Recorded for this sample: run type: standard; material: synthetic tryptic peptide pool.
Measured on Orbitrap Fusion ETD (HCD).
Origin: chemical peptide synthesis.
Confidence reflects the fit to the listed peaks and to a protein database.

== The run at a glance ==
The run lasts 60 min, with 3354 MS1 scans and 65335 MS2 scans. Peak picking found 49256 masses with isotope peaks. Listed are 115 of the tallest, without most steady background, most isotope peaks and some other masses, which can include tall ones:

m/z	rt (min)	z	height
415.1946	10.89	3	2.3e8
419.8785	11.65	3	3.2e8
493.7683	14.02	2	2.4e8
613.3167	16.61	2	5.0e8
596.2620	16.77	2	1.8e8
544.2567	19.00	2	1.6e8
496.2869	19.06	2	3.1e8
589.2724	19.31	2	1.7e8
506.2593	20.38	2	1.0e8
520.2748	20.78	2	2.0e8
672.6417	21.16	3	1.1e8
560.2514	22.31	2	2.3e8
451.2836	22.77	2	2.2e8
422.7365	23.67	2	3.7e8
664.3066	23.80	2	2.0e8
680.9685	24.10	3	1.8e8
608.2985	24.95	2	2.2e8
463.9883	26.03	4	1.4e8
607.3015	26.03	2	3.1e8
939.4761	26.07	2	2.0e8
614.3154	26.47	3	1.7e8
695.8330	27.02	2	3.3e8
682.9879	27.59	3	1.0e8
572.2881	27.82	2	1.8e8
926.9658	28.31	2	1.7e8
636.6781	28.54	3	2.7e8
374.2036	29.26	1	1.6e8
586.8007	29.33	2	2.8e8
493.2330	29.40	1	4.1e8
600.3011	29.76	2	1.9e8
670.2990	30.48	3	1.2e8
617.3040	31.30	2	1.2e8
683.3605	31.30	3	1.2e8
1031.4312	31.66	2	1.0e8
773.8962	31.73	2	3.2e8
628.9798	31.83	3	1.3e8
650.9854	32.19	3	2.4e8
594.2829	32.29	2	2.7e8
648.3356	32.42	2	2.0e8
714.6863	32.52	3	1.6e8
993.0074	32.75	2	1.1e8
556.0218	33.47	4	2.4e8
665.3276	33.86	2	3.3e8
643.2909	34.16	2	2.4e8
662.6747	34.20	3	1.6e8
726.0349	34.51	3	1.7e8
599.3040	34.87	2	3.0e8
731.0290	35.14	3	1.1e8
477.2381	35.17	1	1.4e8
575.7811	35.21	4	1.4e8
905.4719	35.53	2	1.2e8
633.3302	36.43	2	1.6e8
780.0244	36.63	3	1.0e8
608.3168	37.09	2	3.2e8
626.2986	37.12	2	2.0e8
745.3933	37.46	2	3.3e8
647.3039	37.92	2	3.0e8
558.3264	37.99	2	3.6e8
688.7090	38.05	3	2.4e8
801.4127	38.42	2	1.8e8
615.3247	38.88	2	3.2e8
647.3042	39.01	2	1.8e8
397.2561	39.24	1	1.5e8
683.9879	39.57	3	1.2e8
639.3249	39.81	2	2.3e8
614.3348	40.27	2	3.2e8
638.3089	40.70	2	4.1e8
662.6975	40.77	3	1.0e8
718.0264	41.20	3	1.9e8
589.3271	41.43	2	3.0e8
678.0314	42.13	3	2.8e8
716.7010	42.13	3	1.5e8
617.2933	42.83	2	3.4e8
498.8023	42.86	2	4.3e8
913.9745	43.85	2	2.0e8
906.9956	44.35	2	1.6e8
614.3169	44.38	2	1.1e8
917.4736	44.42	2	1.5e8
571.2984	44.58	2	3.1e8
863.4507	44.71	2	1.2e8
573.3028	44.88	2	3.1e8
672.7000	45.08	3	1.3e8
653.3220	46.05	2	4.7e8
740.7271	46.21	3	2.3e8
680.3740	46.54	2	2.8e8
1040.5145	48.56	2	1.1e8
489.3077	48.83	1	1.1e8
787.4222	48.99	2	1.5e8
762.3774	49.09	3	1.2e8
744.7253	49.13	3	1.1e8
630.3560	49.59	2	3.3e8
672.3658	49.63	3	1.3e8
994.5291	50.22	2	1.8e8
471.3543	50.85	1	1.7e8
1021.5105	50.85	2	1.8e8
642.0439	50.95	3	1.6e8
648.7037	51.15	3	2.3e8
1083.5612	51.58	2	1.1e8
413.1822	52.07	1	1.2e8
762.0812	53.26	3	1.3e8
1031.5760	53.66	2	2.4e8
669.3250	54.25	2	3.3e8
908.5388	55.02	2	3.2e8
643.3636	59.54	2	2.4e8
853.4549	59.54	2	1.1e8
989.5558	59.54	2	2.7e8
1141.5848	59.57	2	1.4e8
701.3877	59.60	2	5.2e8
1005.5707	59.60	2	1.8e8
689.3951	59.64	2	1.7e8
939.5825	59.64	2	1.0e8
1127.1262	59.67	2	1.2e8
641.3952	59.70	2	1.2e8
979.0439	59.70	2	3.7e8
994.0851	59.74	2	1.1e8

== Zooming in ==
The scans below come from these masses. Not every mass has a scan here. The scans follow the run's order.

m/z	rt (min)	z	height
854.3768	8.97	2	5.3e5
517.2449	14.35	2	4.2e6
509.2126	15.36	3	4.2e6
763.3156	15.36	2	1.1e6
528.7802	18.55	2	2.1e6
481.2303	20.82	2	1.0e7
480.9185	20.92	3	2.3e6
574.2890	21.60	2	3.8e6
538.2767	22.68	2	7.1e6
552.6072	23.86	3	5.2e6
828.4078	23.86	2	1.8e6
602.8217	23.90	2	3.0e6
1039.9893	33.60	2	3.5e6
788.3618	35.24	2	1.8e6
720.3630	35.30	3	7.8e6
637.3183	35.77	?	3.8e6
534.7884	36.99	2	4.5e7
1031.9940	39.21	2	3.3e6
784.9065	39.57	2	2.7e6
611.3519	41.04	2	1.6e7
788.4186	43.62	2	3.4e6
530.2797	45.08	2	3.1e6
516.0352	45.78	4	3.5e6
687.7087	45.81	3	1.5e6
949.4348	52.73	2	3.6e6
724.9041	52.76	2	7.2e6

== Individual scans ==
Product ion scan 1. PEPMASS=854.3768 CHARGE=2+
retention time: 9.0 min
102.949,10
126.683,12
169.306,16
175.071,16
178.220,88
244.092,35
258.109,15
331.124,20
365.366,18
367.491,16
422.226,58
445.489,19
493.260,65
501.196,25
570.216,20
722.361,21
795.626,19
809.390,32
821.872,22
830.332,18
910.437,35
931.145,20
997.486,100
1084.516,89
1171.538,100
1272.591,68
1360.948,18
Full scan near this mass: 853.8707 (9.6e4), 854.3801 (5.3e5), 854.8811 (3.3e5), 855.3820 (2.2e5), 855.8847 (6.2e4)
Likeliest peptide: SSSSSTSSSTSSAAASSTK
P(correct): 0.99
Annotated peaks: 175.071 b2+, 244.092 b3-H2O+, 331.124 b4-H2O+, 422.226 y4+, 493.260 y5+, 722.361 y8+, 809.390 y9+, 910.437 y10+, 997.486 y11+, 1084.516 y12+, 1171.538 y13+, 1272.591 y14+

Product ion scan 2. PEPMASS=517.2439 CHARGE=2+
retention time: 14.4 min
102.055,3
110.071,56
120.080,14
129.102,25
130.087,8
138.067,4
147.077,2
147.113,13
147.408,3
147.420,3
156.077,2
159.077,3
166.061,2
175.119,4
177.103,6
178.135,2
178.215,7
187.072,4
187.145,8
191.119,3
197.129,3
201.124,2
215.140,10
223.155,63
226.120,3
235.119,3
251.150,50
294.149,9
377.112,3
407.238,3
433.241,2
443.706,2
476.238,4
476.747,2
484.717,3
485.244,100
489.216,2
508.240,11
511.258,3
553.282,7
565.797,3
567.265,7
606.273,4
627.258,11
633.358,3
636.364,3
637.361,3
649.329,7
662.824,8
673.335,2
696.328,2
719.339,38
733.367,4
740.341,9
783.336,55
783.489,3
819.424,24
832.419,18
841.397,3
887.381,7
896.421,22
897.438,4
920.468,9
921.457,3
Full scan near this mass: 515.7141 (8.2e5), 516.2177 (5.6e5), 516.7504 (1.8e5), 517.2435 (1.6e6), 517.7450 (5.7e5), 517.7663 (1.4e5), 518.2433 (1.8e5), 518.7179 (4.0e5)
Likeliest peptide: HISEC(+57.02)LM(+15.99)K
P(correct): 0.99
Annotated peaks: 102.055 immonium E, 110.071 immonium H, 129.102 y1-H2O+, 130.087 y1-NH3+, 147.113 y1+, 201.124 internal IS, 223.155 a2+, 251.150 b2+, 294.149 y2+, 377.112 internal SEC(+57.02), 407.238 y3+, 485.244 p-CH4SO++, 508.240 p-H2O++, 567.265 y4+, 627.258 b5+, 719.339 y6-CH4SO+, 740.341 b6+, 783.336 y6+, 832.419 y7-CH4SO+, 887.381 b7+, 896.421 y7+, 897.438 y7+ M+1

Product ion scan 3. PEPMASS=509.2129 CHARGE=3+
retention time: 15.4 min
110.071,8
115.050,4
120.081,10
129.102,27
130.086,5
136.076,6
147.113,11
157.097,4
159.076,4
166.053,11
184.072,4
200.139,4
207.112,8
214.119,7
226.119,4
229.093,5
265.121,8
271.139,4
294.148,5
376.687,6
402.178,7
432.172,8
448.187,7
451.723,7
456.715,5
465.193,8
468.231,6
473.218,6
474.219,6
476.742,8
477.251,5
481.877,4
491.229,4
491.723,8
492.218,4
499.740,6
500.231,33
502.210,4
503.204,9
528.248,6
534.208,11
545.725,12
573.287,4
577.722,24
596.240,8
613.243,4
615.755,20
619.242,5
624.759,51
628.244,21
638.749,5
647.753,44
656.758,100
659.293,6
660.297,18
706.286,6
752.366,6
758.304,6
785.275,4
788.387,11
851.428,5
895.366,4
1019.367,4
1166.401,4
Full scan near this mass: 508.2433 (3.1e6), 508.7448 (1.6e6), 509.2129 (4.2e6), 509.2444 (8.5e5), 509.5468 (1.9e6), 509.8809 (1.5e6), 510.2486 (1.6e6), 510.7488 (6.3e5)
Likeliest peptide: NVGTSGDHDDSFM(+15.99)K
P(correct): 0.99
Annotated peaks: 110.071 immonium H, 120.081 immonium F, 129.102 y1-H2O+, 130.086 y1-NH3+, 147.113 y1+, 157.097 internal VG, 159.076 internal GT, 214.119 b2+, 271.139 b3+, 294.148 y2+, 448.187 y7++, 502.210 y9-CH4SO++, 503.204 p-H2O+++, 528.248 y4+, 534.208 y9++, 545.725 y10-CH4SO++, 577.722 y10++, 596.240 y11-CH4SO++, 619.242 y11-H2O++, 624.759 y12-CH4SO++, 628.244 y11++, 647.753 y12-H2O++, 656.758 y12++, 706.286 y13++, 758.304 y6+, 895.366 y7+

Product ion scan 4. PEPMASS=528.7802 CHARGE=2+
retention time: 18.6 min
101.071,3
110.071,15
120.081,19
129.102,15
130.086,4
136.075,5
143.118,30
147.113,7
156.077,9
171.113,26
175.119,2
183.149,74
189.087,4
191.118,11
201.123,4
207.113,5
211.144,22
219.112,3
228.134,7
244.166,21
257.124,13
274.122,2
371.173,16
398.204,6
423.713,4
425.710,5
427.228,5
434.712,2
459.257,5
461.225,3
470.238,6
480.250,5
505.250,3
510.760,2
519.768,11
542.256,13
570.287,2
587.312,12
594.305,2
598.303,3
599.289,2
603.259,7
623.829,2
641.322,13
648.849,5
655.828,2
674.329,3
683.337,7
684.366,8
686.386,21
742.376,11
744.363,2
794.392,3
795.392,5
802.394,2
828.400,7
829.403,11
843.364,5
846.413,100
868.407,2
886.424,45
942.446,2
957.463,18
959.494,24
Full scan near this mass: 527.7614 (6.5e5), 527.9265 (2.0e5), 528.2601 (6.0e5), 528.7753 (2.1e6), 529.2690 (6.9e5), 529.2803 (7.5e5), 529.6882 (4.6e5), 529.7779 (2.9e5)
Likeliest peptide: PIC(+57.02)VQNTPK
P(correct): 0.99
Annotated peaks: 101.071 immonium Q, 129.102 y1-H2O+, 130.086 y1-NH3+, 147.113 y1+, 183.149 a2+, 211.144 b2+, 228.134 internal VQ, 244.166 y2+, 274.122 internal IC(+57.02), 371.173 b3+, 423.713 y7++, 459.257 y4+, 470.238 b4+, 480.250 y8++, 519.768 p-H2O++, 570.287 y5-NH3+, 587.312 y5+, 598.303 b5+, 686.386 y6+, 795.392 b7-H2O+, 828.400 y7-H2O+, 846.413 y7+, 959.494 y8+

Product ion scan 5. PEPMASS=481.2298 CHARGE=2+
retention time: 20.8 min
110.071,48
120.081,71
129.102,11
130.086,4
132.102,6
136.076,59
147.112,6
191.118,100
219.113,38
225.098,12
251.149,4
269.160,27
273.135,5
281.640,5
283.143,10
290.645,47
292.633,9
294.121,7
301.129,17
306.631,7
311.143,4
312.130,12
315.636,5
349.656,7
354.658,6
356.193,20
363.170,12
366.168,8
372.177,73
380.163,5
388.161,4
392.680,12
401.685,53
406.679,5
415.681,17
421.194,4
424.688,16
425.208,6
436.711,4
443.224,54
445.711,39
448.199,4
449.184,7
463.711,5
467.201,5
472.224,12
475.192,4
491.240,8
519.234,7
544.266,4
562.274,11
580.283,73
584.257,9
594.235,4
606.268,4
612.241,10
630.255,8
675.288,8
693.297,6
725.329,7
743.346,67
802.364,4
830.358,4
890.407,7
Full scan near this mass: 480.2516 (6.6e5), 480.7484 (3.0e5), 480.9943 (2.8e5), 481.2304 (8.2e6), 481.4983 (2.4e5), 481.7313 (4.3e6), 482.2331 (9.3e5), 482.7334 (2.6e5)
Likeliest peptide: AFYHSSHL
P(correct): 0.90
Annotated peaks: 110.071 immonium H, 120.081 immonium F, 132.102 y1+, 136.076 immonium Y, 191.118 a2+, 219.113 b2+, 225.098 internal HS, 251.149 y2-H2O+, 269.160 y2+, 273.135 internal YH-CO, 281.640 y5-H2O++, 283.143 internal FY-CO, 290.645 y5++, 294.121 internal HSS-H2O, 301.129 internal YH, 311.143 internal FY, 312.130 internal HSS, 356.193 y3+, 363.170 y6-H2O++, 372.177 y6++, 388.161 internal YHS, 406.679 b7-H2O++, 415.681 b7++, 425.208 y4-H2O+, 443.224 y4+, 445.711 y7++, 448.199 internal FYH, 449.184 internal HSSH, 472.224 p-H2O++, 475.192 internal YHSS, 491.240 a4+, 519.234 b4+, 562.274 y5-H2O+, 580.283 y5+, 606.268 b5+, 675.288 b6-H2O+, 693.297 b6+, 725.329 y6-H2O+, 743.346 y6+, 802.364 a7+, 830.358 b7+, 890.407 y7+

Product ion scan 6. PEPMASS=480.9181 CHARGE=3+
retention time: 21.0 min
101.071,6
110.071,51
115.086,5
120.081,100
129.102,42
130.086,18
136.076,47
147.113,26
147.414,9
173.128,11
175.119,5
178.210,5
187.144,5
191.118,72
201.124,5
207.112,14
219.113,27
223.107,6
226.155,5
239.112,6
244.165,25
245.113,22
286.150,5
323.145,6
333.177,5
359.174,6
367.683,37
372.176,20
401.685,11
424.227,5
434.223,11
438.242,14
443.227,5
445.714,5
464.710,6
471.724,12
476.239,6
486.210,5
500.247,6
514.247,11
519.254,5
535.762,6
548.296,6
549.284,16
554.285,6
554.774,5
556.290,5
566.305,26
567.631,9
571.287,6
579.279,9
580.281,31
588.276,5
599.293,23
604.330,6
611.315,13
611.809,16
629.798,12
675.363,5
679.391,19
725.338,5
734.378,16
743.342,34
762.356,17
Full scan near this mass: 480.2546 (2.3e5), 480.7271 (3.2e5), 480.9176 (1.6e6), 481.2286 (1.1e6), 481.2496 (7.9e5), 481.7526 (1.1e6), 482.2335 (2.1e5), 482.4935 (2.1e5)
Likeliest peptide: FSHNLYLQGHPK
P(correct): 0.99
Annotated peaks: 101.071 immonium Q, 110.071 immonium H, 120.081 immonium F, 129.102 y1-H2O+, 130.086 y1-NH3+, 136.076 immonium Y, 147.113 y1+, 191.118 y3++, 207.112 a2+, 226.155 y2-H2O+, 244.165 y2+, 323.145 internal QGH, 438.242 y4+, 486.210 b4+, 549.284 y5-NH3+, 566.305 y5+, 599.293 b5+, 679.391 y6+, 762.356 b6+

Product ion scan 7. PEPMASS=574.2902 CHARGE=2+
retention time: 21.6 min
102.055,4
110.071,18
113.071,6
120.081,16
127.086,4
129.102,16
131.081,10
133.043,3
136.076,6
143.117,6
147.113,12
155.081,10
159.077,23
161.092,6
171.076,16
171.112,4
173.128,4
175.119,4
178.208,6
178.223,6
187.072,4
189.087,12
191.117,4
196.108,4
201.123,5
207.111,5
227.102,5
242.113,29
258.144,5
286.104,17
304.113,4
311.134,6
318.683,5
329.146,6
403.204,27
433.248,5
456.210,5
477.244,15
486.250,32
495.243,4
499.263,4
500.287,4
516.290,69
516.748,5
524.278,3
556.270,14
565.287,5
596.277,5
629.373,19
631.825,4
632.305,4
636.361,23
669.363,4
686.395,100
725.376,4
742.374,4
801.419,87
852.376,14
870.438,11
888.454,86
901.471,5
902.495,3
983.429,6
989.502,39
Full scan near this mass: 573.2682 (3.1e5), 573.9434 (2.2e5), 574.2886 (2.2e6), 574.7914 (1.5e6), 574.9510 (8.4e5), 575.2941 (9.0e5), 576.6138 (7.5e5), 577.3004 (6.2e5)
Likeliest peptide: ASTSDGILRGNG
P(correct): 0.99
Annotated peaks: 131.081 a2+, 143.117 internal GI-CO, 159.077 b2+, 161.092 internal ST-CO, 171.076 internal ST-H2O, 171.112 internal GI, 189.087 internal ST, 242.113 b3-H2O+, 286.104 internal TSD-H2O, 304.113 internal TSD, 329.146 b4-H2O+, 403.204 y4+, 486.250 y10-H2O++, 499.263 y5-NH3+, 516.290 y5+, 565.287 p-H2O++, 629.373 y6+, 669.363 y7-NH3+, 686.395 y7+, 801.419 y8+, 870.438 y9-H2O+, 888.454 y9+, 901.471 b9+, 989.502 y10+

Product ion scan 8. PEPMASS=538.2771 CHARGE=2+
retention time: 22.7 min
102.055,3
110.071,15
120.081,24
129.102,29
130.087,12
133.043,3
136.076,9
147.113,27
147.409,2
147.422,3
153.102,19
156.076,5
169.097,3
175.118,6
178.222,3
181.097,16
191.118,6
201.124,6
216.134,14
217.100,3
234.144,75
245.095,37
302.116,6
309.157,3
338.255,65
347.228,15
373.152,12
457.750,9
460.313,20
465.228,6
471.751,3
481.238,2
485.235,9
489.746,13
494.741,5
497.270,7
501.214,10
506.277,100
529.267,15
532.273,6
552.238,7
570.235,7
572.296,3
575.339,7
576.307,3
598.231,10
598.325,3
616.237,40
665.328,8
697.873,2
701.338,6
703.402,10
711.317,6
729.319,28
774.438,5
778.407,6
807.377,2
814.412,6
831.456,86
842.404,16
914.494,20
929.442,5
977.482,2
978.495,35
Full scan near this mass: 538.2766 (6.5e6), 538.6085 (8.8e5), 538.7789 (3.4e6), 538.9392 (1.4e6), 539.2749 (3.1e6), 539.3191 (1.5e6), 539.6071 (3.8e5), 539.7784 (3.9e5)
Likeliest peptide: PM(+15.99)GAQDLISK
P(correct): 0.99
Annotated peaks: 129.102 y1-H2O+, 130.087 y1-NH3+, 147.113 y1+, 181.097 b2-CH4SO+, 201.124 internal IS, 216.134 y2-H2O+, 217.100 a2+, 234.144 y2+, 245.095 b2+, 302.116 b3+, 309.157 b4-CH4SO+, 347.228 y3+, 373.152 b4+, 457.750 y9-CH4SO++, 460.313 y4+, 481.238 y9-NH3++, 489.746 y9++, 501.214 b5+, 506.277 p-CH4SO++, 529.267 p-H2O++, 552.238 b6-CH4SO+, 575.339 y5+, 598.231 b6-H2O+, 616.237 b6+, 665.328 b7-CH4SO+, 701.338 a7+, 703.402 y6+, 711.317 b7-H2O+, 729.319 b7+, 774.438 y7+, 778.407 b8-CH4SO+, 814.412 a8+, 831.456 y8+, 842.404 b8+, 914.494 y9-CH4SO+, 929.442 b9+, 978.495 y9+

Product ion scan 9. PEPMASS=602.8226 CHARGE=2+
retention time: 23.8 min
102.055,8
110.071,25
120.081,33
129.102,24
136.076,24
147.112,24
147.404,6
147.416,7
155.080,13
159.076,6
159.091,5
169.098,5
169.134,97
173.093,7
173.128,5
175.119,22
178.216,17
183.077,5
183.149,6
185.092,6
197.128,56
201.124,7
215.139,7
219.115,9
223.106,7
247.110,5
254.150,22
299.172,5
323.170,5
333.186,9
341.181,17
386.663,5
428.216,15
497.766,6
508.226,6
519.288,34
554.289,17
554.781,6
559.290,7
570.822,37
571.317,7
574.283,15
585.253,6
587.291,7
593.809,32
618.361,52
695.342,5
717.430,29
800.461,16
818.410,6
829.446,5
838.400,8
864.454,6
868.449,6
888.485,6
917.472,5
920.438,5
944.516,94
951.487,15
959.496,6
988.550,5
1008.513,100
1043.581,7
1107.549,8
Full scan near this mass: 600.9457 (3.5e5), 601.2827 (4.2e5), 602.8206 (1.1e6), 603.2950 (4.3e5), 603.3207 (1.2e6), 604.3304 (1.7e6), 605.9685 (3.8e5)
Likeliest peptide: PVGSM(+15.99)VVSVSAR
P(correct): 0.99
Annotated peaks: 159.076 internal SA, 169.134 a2+, 175.119 y1+, 197.128 b2+, 219.115 internal M(+15.99)V-CO, 247.110 internal M(+15.99)V, 254.150 b3+, 323.170 b4-H2O+, 333.186 y3+, 341.181 b4+, 519.288 y5+, 554.289 y11++, 554.781 y11++ M+1, 559.290 a6+, 570.822 p-CH4SO++, 571.317 p-CH4SO++ M+1, 587.291 b6+, 593.809 p-H2O++, 618.361 y6+, 717.430 y7+, 800.461 y8-CH4SO+, 864.454 y8+, 944.516 y10-CH4SO+, 951.487 y9+, 959.496 b10+, 1008.513 y10+, 1043.581 y11-CH4SO+, 1107.549 y11+

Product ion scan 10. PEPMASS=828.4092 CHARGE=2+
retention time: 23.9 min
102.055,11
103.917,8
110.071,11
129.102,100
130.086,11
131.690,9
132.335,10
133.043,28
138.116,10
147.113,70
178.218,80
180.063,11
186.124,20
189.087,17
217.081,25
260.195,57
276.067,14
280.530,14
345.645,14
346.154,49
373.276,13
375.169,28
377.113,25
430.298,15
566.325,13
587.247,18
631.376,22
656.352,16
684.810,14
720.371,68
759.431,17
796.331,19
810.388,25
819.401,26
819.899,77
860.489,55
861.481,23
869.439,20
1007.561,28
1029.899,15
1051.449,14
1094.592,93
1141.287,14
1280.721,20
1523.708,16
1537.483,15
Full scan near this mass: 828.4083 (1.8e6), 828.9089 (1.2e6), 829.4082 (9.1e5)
Likeliest peptide: SEC(+57.02)GKSFTQNSGLIK
P(correct): 0.99
Annotated peaks: 102.055 immonium E, 129.102 y1-H2O+, 130.086 y1-NH3+, 133.043 immonium C(cam), 147.113 y1+, 186.124 internal GK, 189.087 a2+, 217.081 b2+, 260.195 y2+, 346.154 internal C(+57.02)GK, 373.276 y3+, 377.113 b3+, 430.298 y4+, 631.376 y6+, 720.371 y13++, 759.431 y7+, 796.331 b7+, 819.401 p-H2O++, 819.899 p-NH3++, 860.489 y8+, 861.481 y8+ M+1, 1007.561 y9+, 1094.592 y10+

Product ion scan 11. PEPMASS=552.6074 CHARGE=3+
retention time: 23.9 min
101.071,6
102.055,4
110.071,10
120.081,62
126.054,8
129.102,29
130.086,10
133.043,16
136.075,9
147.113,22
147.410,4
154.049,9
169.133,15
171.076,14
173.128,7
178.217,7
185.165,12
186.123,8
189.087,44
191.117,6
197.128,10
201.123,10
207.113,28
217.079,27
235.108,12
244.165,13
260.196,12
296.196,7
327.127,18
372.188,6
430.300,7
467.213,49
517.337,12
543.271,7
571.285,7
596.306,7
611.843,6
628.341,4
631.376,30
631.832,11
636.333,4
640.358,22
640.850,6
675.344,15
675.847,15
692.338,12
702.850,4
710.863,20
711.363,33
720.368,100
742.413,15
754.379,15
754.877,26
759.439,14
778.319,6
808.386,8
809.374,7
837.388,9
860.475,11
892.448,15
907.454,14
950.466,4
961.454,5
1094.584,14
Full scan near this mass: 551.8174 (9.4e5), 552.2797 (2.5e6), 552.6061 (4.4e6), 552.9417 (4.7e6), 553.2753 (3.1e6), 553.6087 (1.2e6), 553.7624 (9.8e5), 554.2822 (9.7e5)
Same neutral mass as scan 10, at another charge and at about the same time. Recurring here: scan 10's y1+, y2+, y4+, y6+, y7+, y8+, y10+ and y13++.
Likeliest peptide: SEC(+57.02)GKSFTQNSGLIK
P(correct): 0.99
Annotated peaks: 101.071 immonium Q, 102.055 immonium E, 120.081 immonium F, 129.102 y1-H2O+, 130.086 y1-NH3+, 133.043 immonium C(cam), 147.113 y1+, 186.123 internal GK, 189.087 a2+, 207.113 internal SF-CO, 217.079 b2+, 235.108 internal SF, 260.196 y2+, 372.188 internal NSGL, 430.300 y4+, 517.337 y5+, 611.843 y11++, 631.376 y6+, 631.832 y12-NH3++, 640.358 y12++, 640.850 y12++ M+1, 711.363 y13-H2O++, 720.368 y13++, 742.413 y7-NH3+, 759.439 y7+, 778.319 b7-H2O+, 860.475 y8+, 1094.584 y10+

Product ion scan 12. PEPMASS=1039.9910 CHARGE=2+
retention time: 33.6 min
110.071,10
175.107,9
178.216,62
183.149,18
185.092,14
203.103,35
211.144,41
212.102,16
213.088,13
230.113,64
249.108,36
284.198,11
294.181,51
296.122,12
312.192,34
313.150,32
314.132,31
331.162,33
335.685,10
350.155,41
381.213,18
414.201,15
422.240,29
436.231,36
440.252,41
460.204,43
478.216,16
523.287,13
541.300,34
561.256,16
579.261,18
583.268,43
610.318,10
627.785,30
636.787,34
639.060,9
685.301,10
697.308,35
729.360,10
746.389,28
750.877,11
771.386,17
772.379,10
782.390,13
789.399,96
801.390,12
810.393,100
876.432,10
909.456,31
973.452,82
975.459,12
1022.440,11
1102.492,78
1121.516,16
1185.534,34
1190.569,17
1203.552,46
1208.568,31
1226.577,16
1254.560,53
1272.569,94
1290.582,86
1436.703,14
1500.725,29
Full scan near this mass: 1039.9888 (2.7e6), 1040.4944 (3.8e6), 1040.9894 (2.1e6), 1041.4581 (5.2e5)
Likeliest peptide: ANLHM(+15.99)NLYETSPLTQTTE
P(correct): 0.99
Annotated peaks: 110.071 immonium H, 175.107 internal TT-CO, 183.149 internal PL-CO, 185.092 internal SP, 203.103 internal TT, 211.144 internal PL, 212.102 internal TQ-H2O, 230.113 internal TQ, 249.108 y2+, 294.181 internal PLT-H2O, 312.192 internal PLT, 313.150 internal TQT-H2O, 331.162 internal TQT, 350.155 y3+, 436.231 b4+, 440.252 internal PLTQ, 460.204 y4-H2O+, 478.216 y4+, 541.300 internal PLTQT, 561.256 y5-H2O+, 579.261 y5+, 583.268 b5+, 636.787 b11-H2O++, 697.308 b6+, 746.389 b7-CH4SO+, 771.386 y7-H2O+, 772.379 y7-NH3+, 782.390 a7+, 789.399 y7+, 801.390 b14++, 810.393 b7+, 876.432 y8+, 909.456 b8-CH4SO+, 973.452 b8+, 1102.492 b9+, 1185.534 b10-H2O+, 1203.552 b10+, 1226.577 b11-CH4SO+, 1272.569 b11-H2O+, 1290.582 b11+, 1436.703 b13-CH4SO+, 1500.725 b13+

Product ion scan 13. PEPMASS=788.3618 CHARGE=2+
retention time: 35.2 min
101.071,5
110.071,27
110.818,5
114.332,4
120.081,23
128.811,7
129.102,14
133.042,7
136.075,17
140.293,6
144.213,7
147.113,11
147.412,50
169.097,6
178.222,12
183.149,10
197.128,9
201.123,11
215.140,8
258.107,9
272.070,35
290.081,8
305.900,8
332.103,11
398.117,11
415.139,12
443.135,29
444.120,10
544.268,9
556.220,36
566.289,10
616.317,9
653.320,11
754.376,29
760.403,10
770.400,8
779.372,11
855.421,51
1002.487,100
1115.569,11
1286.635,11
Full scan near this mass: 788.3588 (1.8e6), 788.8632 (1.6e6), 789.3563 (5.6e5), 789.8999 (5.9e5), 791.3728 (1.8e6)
Likeliest peptide: none found

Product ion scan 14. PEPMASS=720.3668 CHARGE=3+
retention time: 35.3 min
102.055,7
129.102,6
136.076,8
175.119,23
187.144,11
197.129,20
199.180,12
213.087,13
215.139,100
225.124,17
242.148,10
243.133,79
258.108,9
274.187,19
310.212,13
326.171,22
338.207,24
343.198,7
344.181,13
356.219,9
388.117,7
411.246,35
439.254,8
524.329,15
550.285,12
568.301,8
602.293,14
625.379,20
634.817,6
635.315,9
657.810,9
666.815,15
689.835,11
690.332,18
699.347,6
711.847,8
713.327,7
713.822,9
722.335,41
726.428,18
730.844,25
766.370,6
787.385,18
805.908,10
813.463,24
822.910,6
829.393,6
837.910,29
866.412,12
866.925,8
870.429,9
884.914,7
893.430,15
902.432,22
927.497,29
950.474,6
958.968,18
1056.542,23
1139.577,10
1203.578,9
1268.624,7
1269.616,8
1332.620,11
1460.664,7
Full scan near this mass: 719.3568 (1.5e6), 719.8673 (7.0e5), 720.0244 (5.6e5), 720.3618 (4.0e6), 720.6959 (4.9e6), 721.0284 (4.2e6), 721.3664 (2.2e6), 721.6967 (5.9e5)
Likeliest peptide: ELIETIQEM(+15.99)ENSTTLHVR
P(correct): 0.90
Annotated peaks: 102.055 a1+, 175.119 y1+, 215.139 a2+, 225.124 b2-H2O+, 242.148 internal IQ, 243.133 b2+, 258.108 internal QE, 274.187 y2+, 326.171 internal IET-H2O, 338.207 b3-H2O+, 343.198 internal TIQ, 344.181 internal IET, 356.219 b3+, 411.246 y3+, 524.329 y4+, 568.301 b5-H2O+, 602.293 y10++, 625.379 y5+, 634.817 y11-CH4SO++, 635.315 y11-CH4SO++ M+1, 657.810 y11-H2O++, 666.815 y11++, 722.335 y12-NH3++, 726.428 y6+, 730.844 y12++, 787.385 y13++, 805.908 y14-CH4SO++, 813.463 y7+, 829.393 y14-NH3++, 837.910 y14++, 870.429 y15-CH4SO++, 893.430 y15-H2O++, 902.432 y15++, 927.497 y8+, 958.968 y16++, 1056.542 y9+, 1139.577 y10-CH4SO+, 1203.578 y10+, 1268.624 y11-CH4SO+, 1269.616 y11-CH4SO+ M+1, 1332.620 y11+

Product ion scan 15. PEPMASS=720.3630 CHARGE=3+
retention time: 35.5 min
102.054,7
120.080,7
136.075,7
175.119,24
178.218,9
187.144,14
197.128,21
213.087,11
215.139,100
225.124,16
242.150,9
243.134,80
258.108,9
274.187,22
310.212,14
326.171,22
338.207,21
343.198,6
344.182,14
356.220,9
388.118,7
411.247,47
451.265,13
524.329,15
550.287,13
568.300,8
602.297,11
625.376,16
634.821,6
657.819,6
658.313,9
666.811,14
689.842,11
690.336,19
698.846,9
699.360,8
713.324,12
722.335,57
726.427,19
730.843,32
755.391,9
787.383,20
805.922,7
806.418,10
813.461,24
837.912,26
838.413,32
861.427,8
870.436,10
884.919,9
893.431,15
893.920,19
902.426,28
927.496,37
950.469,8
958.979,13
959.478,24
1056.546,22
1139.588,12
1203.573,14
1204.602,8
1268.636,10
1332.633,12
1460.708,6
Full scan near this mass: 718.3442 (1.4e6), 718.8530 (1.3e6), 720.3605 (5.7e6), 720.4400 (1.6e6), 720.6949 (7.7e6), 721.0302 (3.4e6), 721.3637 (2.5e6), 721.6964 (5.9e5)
Same precursor as scan 14 and at about the same time. Shared peaks include scan 14's y10++, y11+, y11++, y12++, y13++, y14++, y15++ and y16++.
Likeliest peptide: ELIETIQEM(+15.99)ENSTTLHVR
P(correct): 0.99
Annotated peaks: 102.054 a1+, 175.119 y1+, 215.139 a2+, 225.124 b2-H2O+, 242.150 internal IQ, 243.134 b2+, 258.108 internal QE, 274.187 y2+, 326.171 internal IET-H2O, 338.207 b3-H2O+, 343.198 internal TIQ, 344.182 internal IET, 356.220 b3+, 411.247 y3+, 451.265 internal TLHV, 524.329 y4+, 568.300 b5-H2O+, 602.297 y10++, 625.376 y5+, 634.821 y11-CH4SO++, 657.819 y11-H2O++, 658.313 y11-NH3++, 666.811 y11++, 698.846 y12-CH4SO++, 699.360 y12-CH4SO++ M+1, 722.335 y12-NH3++, 726.427 y6+, 730.843 y12++, 755.391 y13-CH4SO++, 787.383 y13++, 805.922 y14-CH4SO++, 806.418 y14-CH4SO++ M+1, 813.461 y7+, 837.912 y14++, 838.413 y14++ M+1, 870.436 y15-CH4SO++, 893.431 y15-H2O++, 893.920 y15-NH3++, 902.426 y15++, 927.496 y8+, 950.469 y16-NH3++, 958.979 y16++, 959.478 y16++ M+1, 1056.546 y9+, 1139.588 y10-CH4SO+, 1203.573 y10+, 1268.636 y11-CH4SO+, 1332.633 y11+

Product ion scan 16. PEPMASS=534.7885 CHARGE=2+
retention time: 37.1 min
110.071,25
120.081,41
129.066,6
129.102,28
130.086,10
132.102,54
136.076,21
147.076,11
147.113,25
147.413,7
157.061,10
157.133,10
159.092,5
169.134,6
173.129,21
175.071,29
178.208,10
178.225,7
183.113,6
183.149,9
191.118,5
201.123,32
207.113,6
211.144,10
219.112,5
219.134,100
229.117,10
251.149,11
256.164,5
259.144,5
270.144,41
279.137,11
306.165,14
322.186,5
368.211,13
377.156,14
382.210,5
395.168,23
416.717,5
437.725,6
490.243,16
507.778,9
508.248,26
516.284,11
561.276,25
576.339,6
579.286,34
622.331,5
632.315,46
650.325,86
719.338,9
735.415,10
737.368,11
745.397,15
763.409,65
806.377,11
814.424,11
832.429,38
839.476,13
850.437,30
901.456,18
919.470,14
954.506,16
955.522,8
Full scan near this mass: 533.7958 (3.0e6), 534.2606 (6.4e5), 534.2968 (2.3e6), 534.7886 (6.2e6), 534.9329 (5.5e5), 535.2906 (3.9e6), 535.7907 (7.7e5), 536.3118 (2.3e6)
Likeliest peptide: EQHLAALSSL
P(correct): 0.99
Annotated peaks: 110.071 immonium H, 132.102 y1+, 147.076 internal SS-CO, 157.061 internal SS-H2O, 175.071 internal SS, 201.123 y2-H2O+, 219.134 y2+, 251.149 internal HL, 256.164 internal LAA, 306.165 y3+, 322.186 internal HLA, 377.156 b3-H2O+, 382.210 b7++, 395.168 b3+, 416.717 b8-H2O++, 490.243 b4-H2O+, 508.248 b4+, 561.276 b5-H2O+, 579.286 b5+, 622.331 a6+, 632.315 b6-H2O+, 650.325 b6+, 735.415 a7+, 745.397 b7-H2O+, 763.409 b7+, 832.429 b8-H2O+, 850.437 b8+, 919.470 b9-H2O+

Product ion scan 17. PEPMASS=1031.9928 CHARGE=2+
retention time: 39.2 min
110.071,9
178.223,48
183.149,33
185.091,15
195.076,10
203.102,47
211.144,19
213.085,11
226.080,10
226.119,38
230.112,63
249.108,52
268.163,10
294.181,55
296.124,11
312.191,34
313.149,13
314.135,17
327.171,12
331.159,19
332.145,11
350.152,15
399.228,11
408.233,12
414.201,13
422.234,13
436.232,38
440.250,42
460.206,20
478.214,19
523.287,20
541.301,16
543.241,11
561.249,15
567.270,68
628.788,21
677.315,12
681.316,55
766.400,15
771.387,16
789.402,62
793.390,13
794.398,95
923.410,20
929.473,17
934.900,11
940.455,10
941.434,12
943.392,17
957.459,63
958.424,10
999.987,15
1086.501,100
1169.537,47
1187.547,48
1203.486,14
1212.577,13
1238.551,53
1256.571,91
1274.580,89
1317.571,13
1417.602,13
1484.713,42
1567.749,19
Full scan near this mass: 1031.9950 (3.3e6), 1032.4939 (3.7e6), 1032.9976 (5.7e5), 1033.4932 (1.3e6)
Against scan 12, the neutral mass is about 16.00 Da lighter. The peaks in common include that scan's b4+, y2+, y3+, y4+ and y7+. Moved by the same mass: that scan's b5+ to 567.270, b6+ to 681.316, b7+ to 794.398, b8+ to 957.459, b9+ to 1086.501.
Likeliest peptide: ANLHMNLYETSPLTQTTE
P(correct): 0.99
Annotated peaks: 110.071 immonium H, 183.149 internal PL-CO, 185.091 internal SP, 203.102 internal TT, 211.144 internal PL, 230.112 internal TQ, 249.108 y2+, 294.181 internal PLT-H2O, 312.191 internal PLT, 313.149 internal TQT-H2O, 331.159 internal TQT, 332.145 y3-H2O+, 350.152 y3+, 399.228 internal TSPL, 408.233 a4+, 436.232 b4+, 440.250 internal PLTQ, 460.206 y4-H2O+, 478.214 y4+, 541.301 internal PLTQT, 561.249 y5-H2O+, 567.270 b5+, 628.788 b11-H2O++, 677.315 b12-H2O++, 681.316 b6+, 766.400 a7+, 771.387 y7-H2O+, 789.402 y7+, 793.390 b14++, 794.398 b7+, 929.473 a8+, 957.459 b8+, 1086.501 b9+, 1169.537 b10-H2O+, 1187.547 b10+, 1256.571 b11-H2O+, 1274.580 b11+, 1484.713 b13+, 1567.749 b14-H2O+

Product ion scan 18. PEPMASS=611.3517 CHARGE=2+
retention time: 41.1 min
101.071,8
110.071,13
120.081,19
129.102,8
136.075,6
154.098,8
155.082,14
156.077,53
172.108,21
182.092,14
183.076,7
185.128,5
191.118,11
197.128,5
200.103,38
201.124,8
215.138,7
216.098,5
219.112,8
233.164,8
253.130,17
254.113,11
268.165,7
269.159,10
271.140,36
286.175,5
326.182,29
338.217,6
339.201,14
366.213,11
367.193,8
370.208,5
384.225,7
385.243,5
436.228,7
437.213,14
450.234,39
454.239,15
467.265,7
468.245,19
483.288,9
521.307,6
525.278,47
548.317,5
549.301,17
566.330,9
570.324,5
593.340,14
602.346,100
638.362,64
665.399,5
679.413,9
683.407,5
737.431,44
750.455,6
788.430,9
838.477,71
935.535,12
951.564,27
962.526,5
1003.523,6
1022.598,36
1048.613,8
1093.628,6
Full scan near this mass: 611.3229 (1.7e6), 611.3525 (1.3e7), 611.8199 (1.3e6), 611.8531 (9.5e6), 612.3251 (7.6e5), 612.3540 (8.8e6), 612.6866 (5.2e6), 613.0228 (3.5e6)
Likeliest peptide: QAALTVLAQGLH
P(correct): 0.99
Annotated peaks: 101.071 a1+, 110.071 immonium H, 156.077 y1+, 172.108 a2+, 182.092 b2-H2O+, 183.076 b2-NH3+, 185.128 internal AL, 197.128 internal LT-H2O, 200.103 b2+, 201.124 internal TV, 215.138 internal LT, 253.130 b3-H2O+, 254.113 b3-NH3+, 268.165 internal ALT-H2O, 269.159 y2+, 271.140 b3+, 286.175 internal ALT, 326.182 y3+, 366.213 b4-H2O+, 367.193 b4-NH3+, 370.208 internal LAQG, 384.225 b4+, 385.243 internal ALTV, 436.228 y4-H2O+, 437.213 y4-NH3+, 454.239 y4+, 467.265 b5-H2O+, 468.245 b5-NH3+, 525.278 y5+, 566.330 b6-H2O+, 602.346 p-H2O++, 638.362 y6+, 679.413 b7-H2O+, 737.431 y7+, 750.455 b8-H2O+, 838.477 y8+, 935.535 b10-H2O+, 951.564 y9+, 1022.598 y10+, 1048.613 b11-H2O+, 1093.628 y11+

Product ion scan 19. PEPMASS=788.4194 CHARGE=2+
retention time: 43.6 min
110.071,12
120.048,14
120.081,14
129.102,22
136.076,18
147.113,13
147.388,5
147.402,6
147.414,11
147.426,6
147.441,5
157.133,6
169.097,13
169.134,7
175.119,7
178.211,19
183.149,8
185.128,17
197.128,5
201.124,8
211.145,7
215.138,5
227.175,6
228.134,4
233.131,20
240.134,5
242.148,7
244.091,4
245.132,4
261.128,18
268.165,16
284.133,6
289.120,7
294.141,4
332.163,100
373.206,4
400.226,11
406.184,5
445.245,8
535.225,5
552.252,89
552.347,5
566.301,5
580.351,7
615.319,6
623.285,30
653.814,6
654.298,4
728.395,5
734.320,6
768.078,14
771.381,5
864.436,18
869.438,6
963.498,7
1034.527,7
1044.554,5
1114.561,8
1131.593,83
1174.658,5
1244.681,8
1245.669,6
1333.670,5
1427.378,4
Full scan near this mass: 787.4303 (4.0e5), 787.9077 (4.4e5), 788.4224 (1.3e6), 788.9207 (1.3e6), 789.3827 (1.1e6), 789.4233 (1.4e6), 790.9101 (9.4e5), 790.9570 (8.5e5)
Likeliest peptide: ALM(+15.99)LPAVLQAPGNHQ
P(correct): 0.99
Annotated peaks: 110.071 immonium H, 157.133 a2+, 169.097 internal PA, 183.149 internal LP-CO, 185.128 b2+, 211.145 internal LP, 233.131 internal LM(+15.99)-CO, 242.148 internal LQ, 261.128 internal LM(+15.99), 268.165 b3-CH4SO+, 284.133 y2+, 332.163 b3+, 406.184 internal PGNH, 445.245 b4+, 535.225 y5-NH3+, 552.252 y5+, 566.301 y11++, 580.351 internal PAVLQA, 623.285 y6+, 734.320 y7-NH3+, 864.436 y8+, 963.498 y9+, 1034.527 y10+, 1114.561 y11-NH3+, 1131.593 y11+, 1244.681 y12+, 1245.669 y12+ M+1

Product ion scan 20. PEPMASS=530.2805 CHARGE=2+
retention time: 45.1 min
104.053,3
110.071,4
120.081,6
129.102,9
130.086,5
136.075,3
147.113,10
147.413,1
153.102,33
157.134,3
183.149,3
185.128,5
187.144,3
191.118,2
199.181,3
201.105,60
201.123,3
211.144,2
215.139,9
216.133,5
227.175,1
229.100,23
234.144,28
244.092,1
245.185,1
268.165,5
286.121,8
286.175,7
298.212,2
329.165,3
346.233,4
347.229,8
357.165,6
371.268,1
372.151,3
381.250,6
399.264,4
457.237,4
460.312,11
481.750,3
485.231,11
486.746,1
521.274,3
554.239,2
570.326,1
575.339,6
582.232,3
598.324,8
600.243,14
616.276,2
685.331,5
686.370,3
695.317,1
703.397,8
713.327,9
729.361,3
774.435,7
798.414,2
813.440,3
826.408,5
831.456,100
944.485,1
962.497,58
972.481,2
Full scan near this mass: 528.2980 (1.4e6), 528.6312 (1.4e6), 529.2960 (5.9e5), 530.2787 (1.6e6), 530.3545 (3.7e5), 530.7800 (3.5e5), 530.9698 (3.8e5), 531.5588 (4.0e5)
Relative to scan 8, the neutral mass is about 15.99 Da lighter. Shared peaks include that scan's y1+, y2+, y3+, y4+, y5+, y6+, y7+ and y8+. Moved by the same mass: scan 8's b2+ to 229.100, b3+ to 286.121, b6+ to 600.243, b7+ to 713.327, b8+ to 826.408.
Likeliest peptide: PMGAQDLISK
P(correct): 0.99
Annotated peaks: 104.053 immonium M, 129.102 y1-H2O+, 130.086 y1-NH3+, 147.113 y1+, 199.181 internal LI-CO, 201.105 a2+, 201.123 internal IS, 216.133 y2-H2O+, 227.175 internal LI, 229.100 b2+, 234.144 y2+, 244.092 internal QD, 286.121 b3+, 347.229 y3+, 372.151 internal GAQD, 460.312 y4+, 481.750 y9++, 521.274 p-H2O++, 575.339 y5+, 582.232 b6-H2O+, 600.243 b6+, 685.331 a7+, 686.370 y6-NH3+, 695.317 b7-H2O+, 703.397 y6+, 713.327 b7+, 774.435 y7+, 798.414 a8+, 813.440 y8-H2O+, 826.408 b8+, 831.456 y8+, 944.485 y9-H2O+, 962.497 y9+

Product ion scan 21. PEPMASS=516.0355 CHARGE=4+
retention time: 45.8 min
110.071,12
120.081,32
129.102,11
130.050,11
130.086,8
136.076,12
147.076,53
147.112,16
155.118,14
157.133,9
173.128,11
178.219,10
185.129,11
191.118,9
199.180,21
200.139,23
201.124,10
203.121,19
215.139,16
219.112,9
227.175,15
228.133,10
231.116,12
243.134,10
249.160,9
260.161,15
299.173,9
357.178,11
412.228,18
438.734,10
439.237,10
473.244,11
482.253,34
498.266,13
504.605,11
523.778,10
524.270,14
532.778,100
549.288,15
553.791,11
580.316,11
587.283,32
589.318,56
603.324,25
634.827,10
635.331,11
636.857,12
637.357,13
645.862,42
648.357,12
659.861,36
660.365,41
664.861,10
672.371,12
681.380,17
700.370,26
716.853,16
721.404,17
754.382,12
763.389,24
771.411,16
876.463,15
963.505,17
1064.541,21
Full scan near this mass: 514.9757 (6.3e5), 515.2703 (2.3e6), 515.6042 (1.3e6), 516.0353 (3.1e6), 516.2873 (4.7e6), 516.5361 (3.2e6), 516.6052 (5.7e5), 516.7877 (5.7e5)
Likeliest peptide: VMLENLALLTSLDVHHQK
P(correct): 0.99
Annotated peaks: 110.071 immonium H, 129.102 y1-H2O+, 130.086 y1-NH3+, 147.112 y1+, 157.133 internal LA-CO, 173.128 internal SL-CO, 185.129 internal LA, 199.180 internal LL-CO, 200.139 internal NL-CO, 201.124 internal SL, 203.121 a2+, 215.139 internal LT, 227.175 internal LL, 228.133 internal NL, 231.116 b2+, 243.134 internal LE, 299.173 internal NLA, 357.178 internal LEN, 412.228 y3+, 438.734 y7++, 439.237 y7++ M+1, 473.244 b4+, 482.253 y8++, 523.778 y9-H2O++, 524.270 y9-NH3++, 532.778 y9++, 549.288 y4+, 580.316 y10-H2O++, 587.283 b5+, 589.318 y10++, 636.857 y11-H2O++, 637.357 y11-NH3++, 645.862 y11++, 648.357 y5+, 672.371 y12-H2O++, 681.380 y12++, 700.370 b6+, 754.382 b7-NH3+, 763.389 y6+, 771.411 b7+, 876.463 y7+, 963.505 y8+, 1064.541 y9+

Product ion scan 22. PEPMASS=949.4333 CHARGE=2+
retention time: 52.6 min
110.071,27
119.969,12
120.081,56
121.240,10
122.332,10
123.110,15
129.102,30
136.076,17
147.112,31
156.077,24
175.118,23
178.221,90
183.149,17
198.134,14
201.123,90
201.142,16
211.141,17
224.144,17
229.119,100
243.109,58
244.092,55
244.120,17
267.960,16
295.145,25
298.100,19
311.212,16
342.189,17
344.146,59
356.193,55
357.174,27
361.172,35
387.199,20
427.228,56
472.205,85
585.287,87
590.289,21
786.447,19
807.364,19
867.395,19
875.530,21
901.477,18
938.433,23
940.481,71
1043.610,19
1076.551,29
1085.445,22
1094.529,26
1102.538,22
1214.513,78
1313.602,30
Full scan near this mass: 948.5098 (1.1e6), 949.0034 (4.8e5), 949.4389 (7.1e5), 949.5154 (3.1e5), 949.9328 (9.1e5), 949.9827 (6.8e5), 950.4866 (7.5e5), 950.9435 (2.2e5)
Likeliest peptide: DLDQLVEM(+15.99)ANYYALSH
P(correct): 0.99
Annotated peaks: 110.071 immonium H, 136.076 immonium Y, 156.077 y1+, 201.123 a2+, 229.119 b2+, 243.109 y2+, 244.092 internal DQ, 344.146 b3+, 356.193 y3+, 357.174 internal LDQ, 427.228 y4+, 472.205 b4+, 585.287 b5+, 590.289 y5+, 867.395 y7+, 938.433 y8+, 1214.513 y10+, 1313.602 y11+

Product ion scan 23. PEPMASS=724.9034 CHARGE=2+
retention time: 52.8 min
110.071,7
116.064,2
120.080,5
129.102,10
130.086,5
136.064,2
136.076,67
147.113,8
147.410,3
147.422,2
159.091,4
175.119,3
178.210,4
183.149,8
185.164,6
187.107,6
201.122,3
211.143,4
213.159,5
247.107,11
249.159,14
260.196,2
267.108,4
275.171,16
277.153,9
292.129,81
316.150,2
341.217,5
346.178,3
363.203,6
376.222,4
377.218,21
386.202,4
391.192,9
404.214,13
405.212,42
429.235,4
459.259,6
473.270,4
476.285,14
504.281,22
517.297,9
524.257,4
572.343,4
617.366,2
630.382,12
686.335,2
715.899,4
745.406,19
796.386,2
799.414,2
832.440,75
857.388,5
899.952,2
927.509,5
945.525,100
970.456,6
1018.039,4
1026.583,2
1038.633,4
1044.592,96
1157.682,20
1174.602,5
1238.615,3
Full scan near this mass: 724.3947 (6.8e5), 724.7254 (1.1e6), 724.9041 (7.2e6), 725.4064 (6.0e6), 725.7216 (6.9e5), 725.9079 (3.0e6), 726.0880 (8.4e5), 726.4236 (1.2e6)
Likeliest peptide: YIQVLSDLLEGAK
P(correct): 0.99
Annotated peaks: 129.102 y1-H2O+, 130.086 y1-NH3+, 136.076 immonium Y, 147.113 y1+, 185.164 internal VL-CO, 201.122 y2-NH3+, 213.159 internal VL, 249.159 a2+, 275.171 y3+, 277.153 b2+, 316.150 internal LSD, 341.217 internal IQV, 377.218 a3+, 386.202 y4-H2O+, 404.214 y4+, 405.212 b3+, 429.235 internal LSDL, 473.270 y9++, 476.285 a4+, 504.281 b4+, 517.297 y5+, 617.366 b5+, 630.382 y6+, 715.899 p-H2O++, 745.406 y7+, 832.440 y8+, 927.509 y9-H2O+, 945.525 y9+, 1026.583 y10-H2O+, 1044.592 y10+

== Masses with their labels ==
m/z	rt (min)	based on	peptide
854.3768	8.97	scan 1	SSSSSTSSSTSSAAASSTK
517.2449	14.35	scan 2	HISEC(+57.02)LM(+15.99)K
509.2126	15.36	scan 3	NVGTSGDHDDSFM(+15.99)K
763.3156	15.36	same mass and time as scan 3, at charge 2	NVGTSGDHDDSFM(+15.99)K
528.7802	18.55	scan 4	PIC(+57.02)VQNTPK
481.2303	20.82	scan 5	AFYHSSHL
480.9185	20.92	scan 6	FSHNLYLQGHPK
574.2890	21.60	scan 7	ASTSDGILRGNG
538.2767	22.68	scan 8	PM(+15.99)GAQDLISK
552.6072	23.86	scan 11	SEC(+57.02)GKSFTQNSGLIK
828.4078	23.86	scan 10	SEC(+57.02)GKSFTQNSGLIK
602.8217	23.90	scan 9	PVGSM(+15.99)VVSVSAR
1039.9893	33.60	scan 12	ANLHM(+15.99)NLYETSPLTQTTE
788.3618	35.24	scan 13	unknown
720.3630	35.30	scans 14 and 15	ELIETIQEM(+15.99)ENSTTLHVR
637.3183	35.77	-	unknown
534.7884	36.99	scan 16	EQHLAALSSL
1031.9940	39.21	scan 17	ANLHMNLYETSPLTQTTE
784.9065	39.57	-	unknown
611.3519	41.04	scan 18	QAALTVLAQGLH
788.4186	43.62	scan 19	ALM(+15.99)LPAVLQAPGNHQ
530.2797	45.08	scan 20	PMGAQDLISK
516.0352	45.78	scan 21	VMLENLALLTSLDVHHQK
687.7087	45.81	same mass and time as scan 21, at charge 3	VMLENLALLTSLDVHHQK
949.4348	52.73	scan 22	DLDQLVEM(+15.99)ANYYALSH
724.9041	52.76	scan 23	YIQVLSDLLEGAK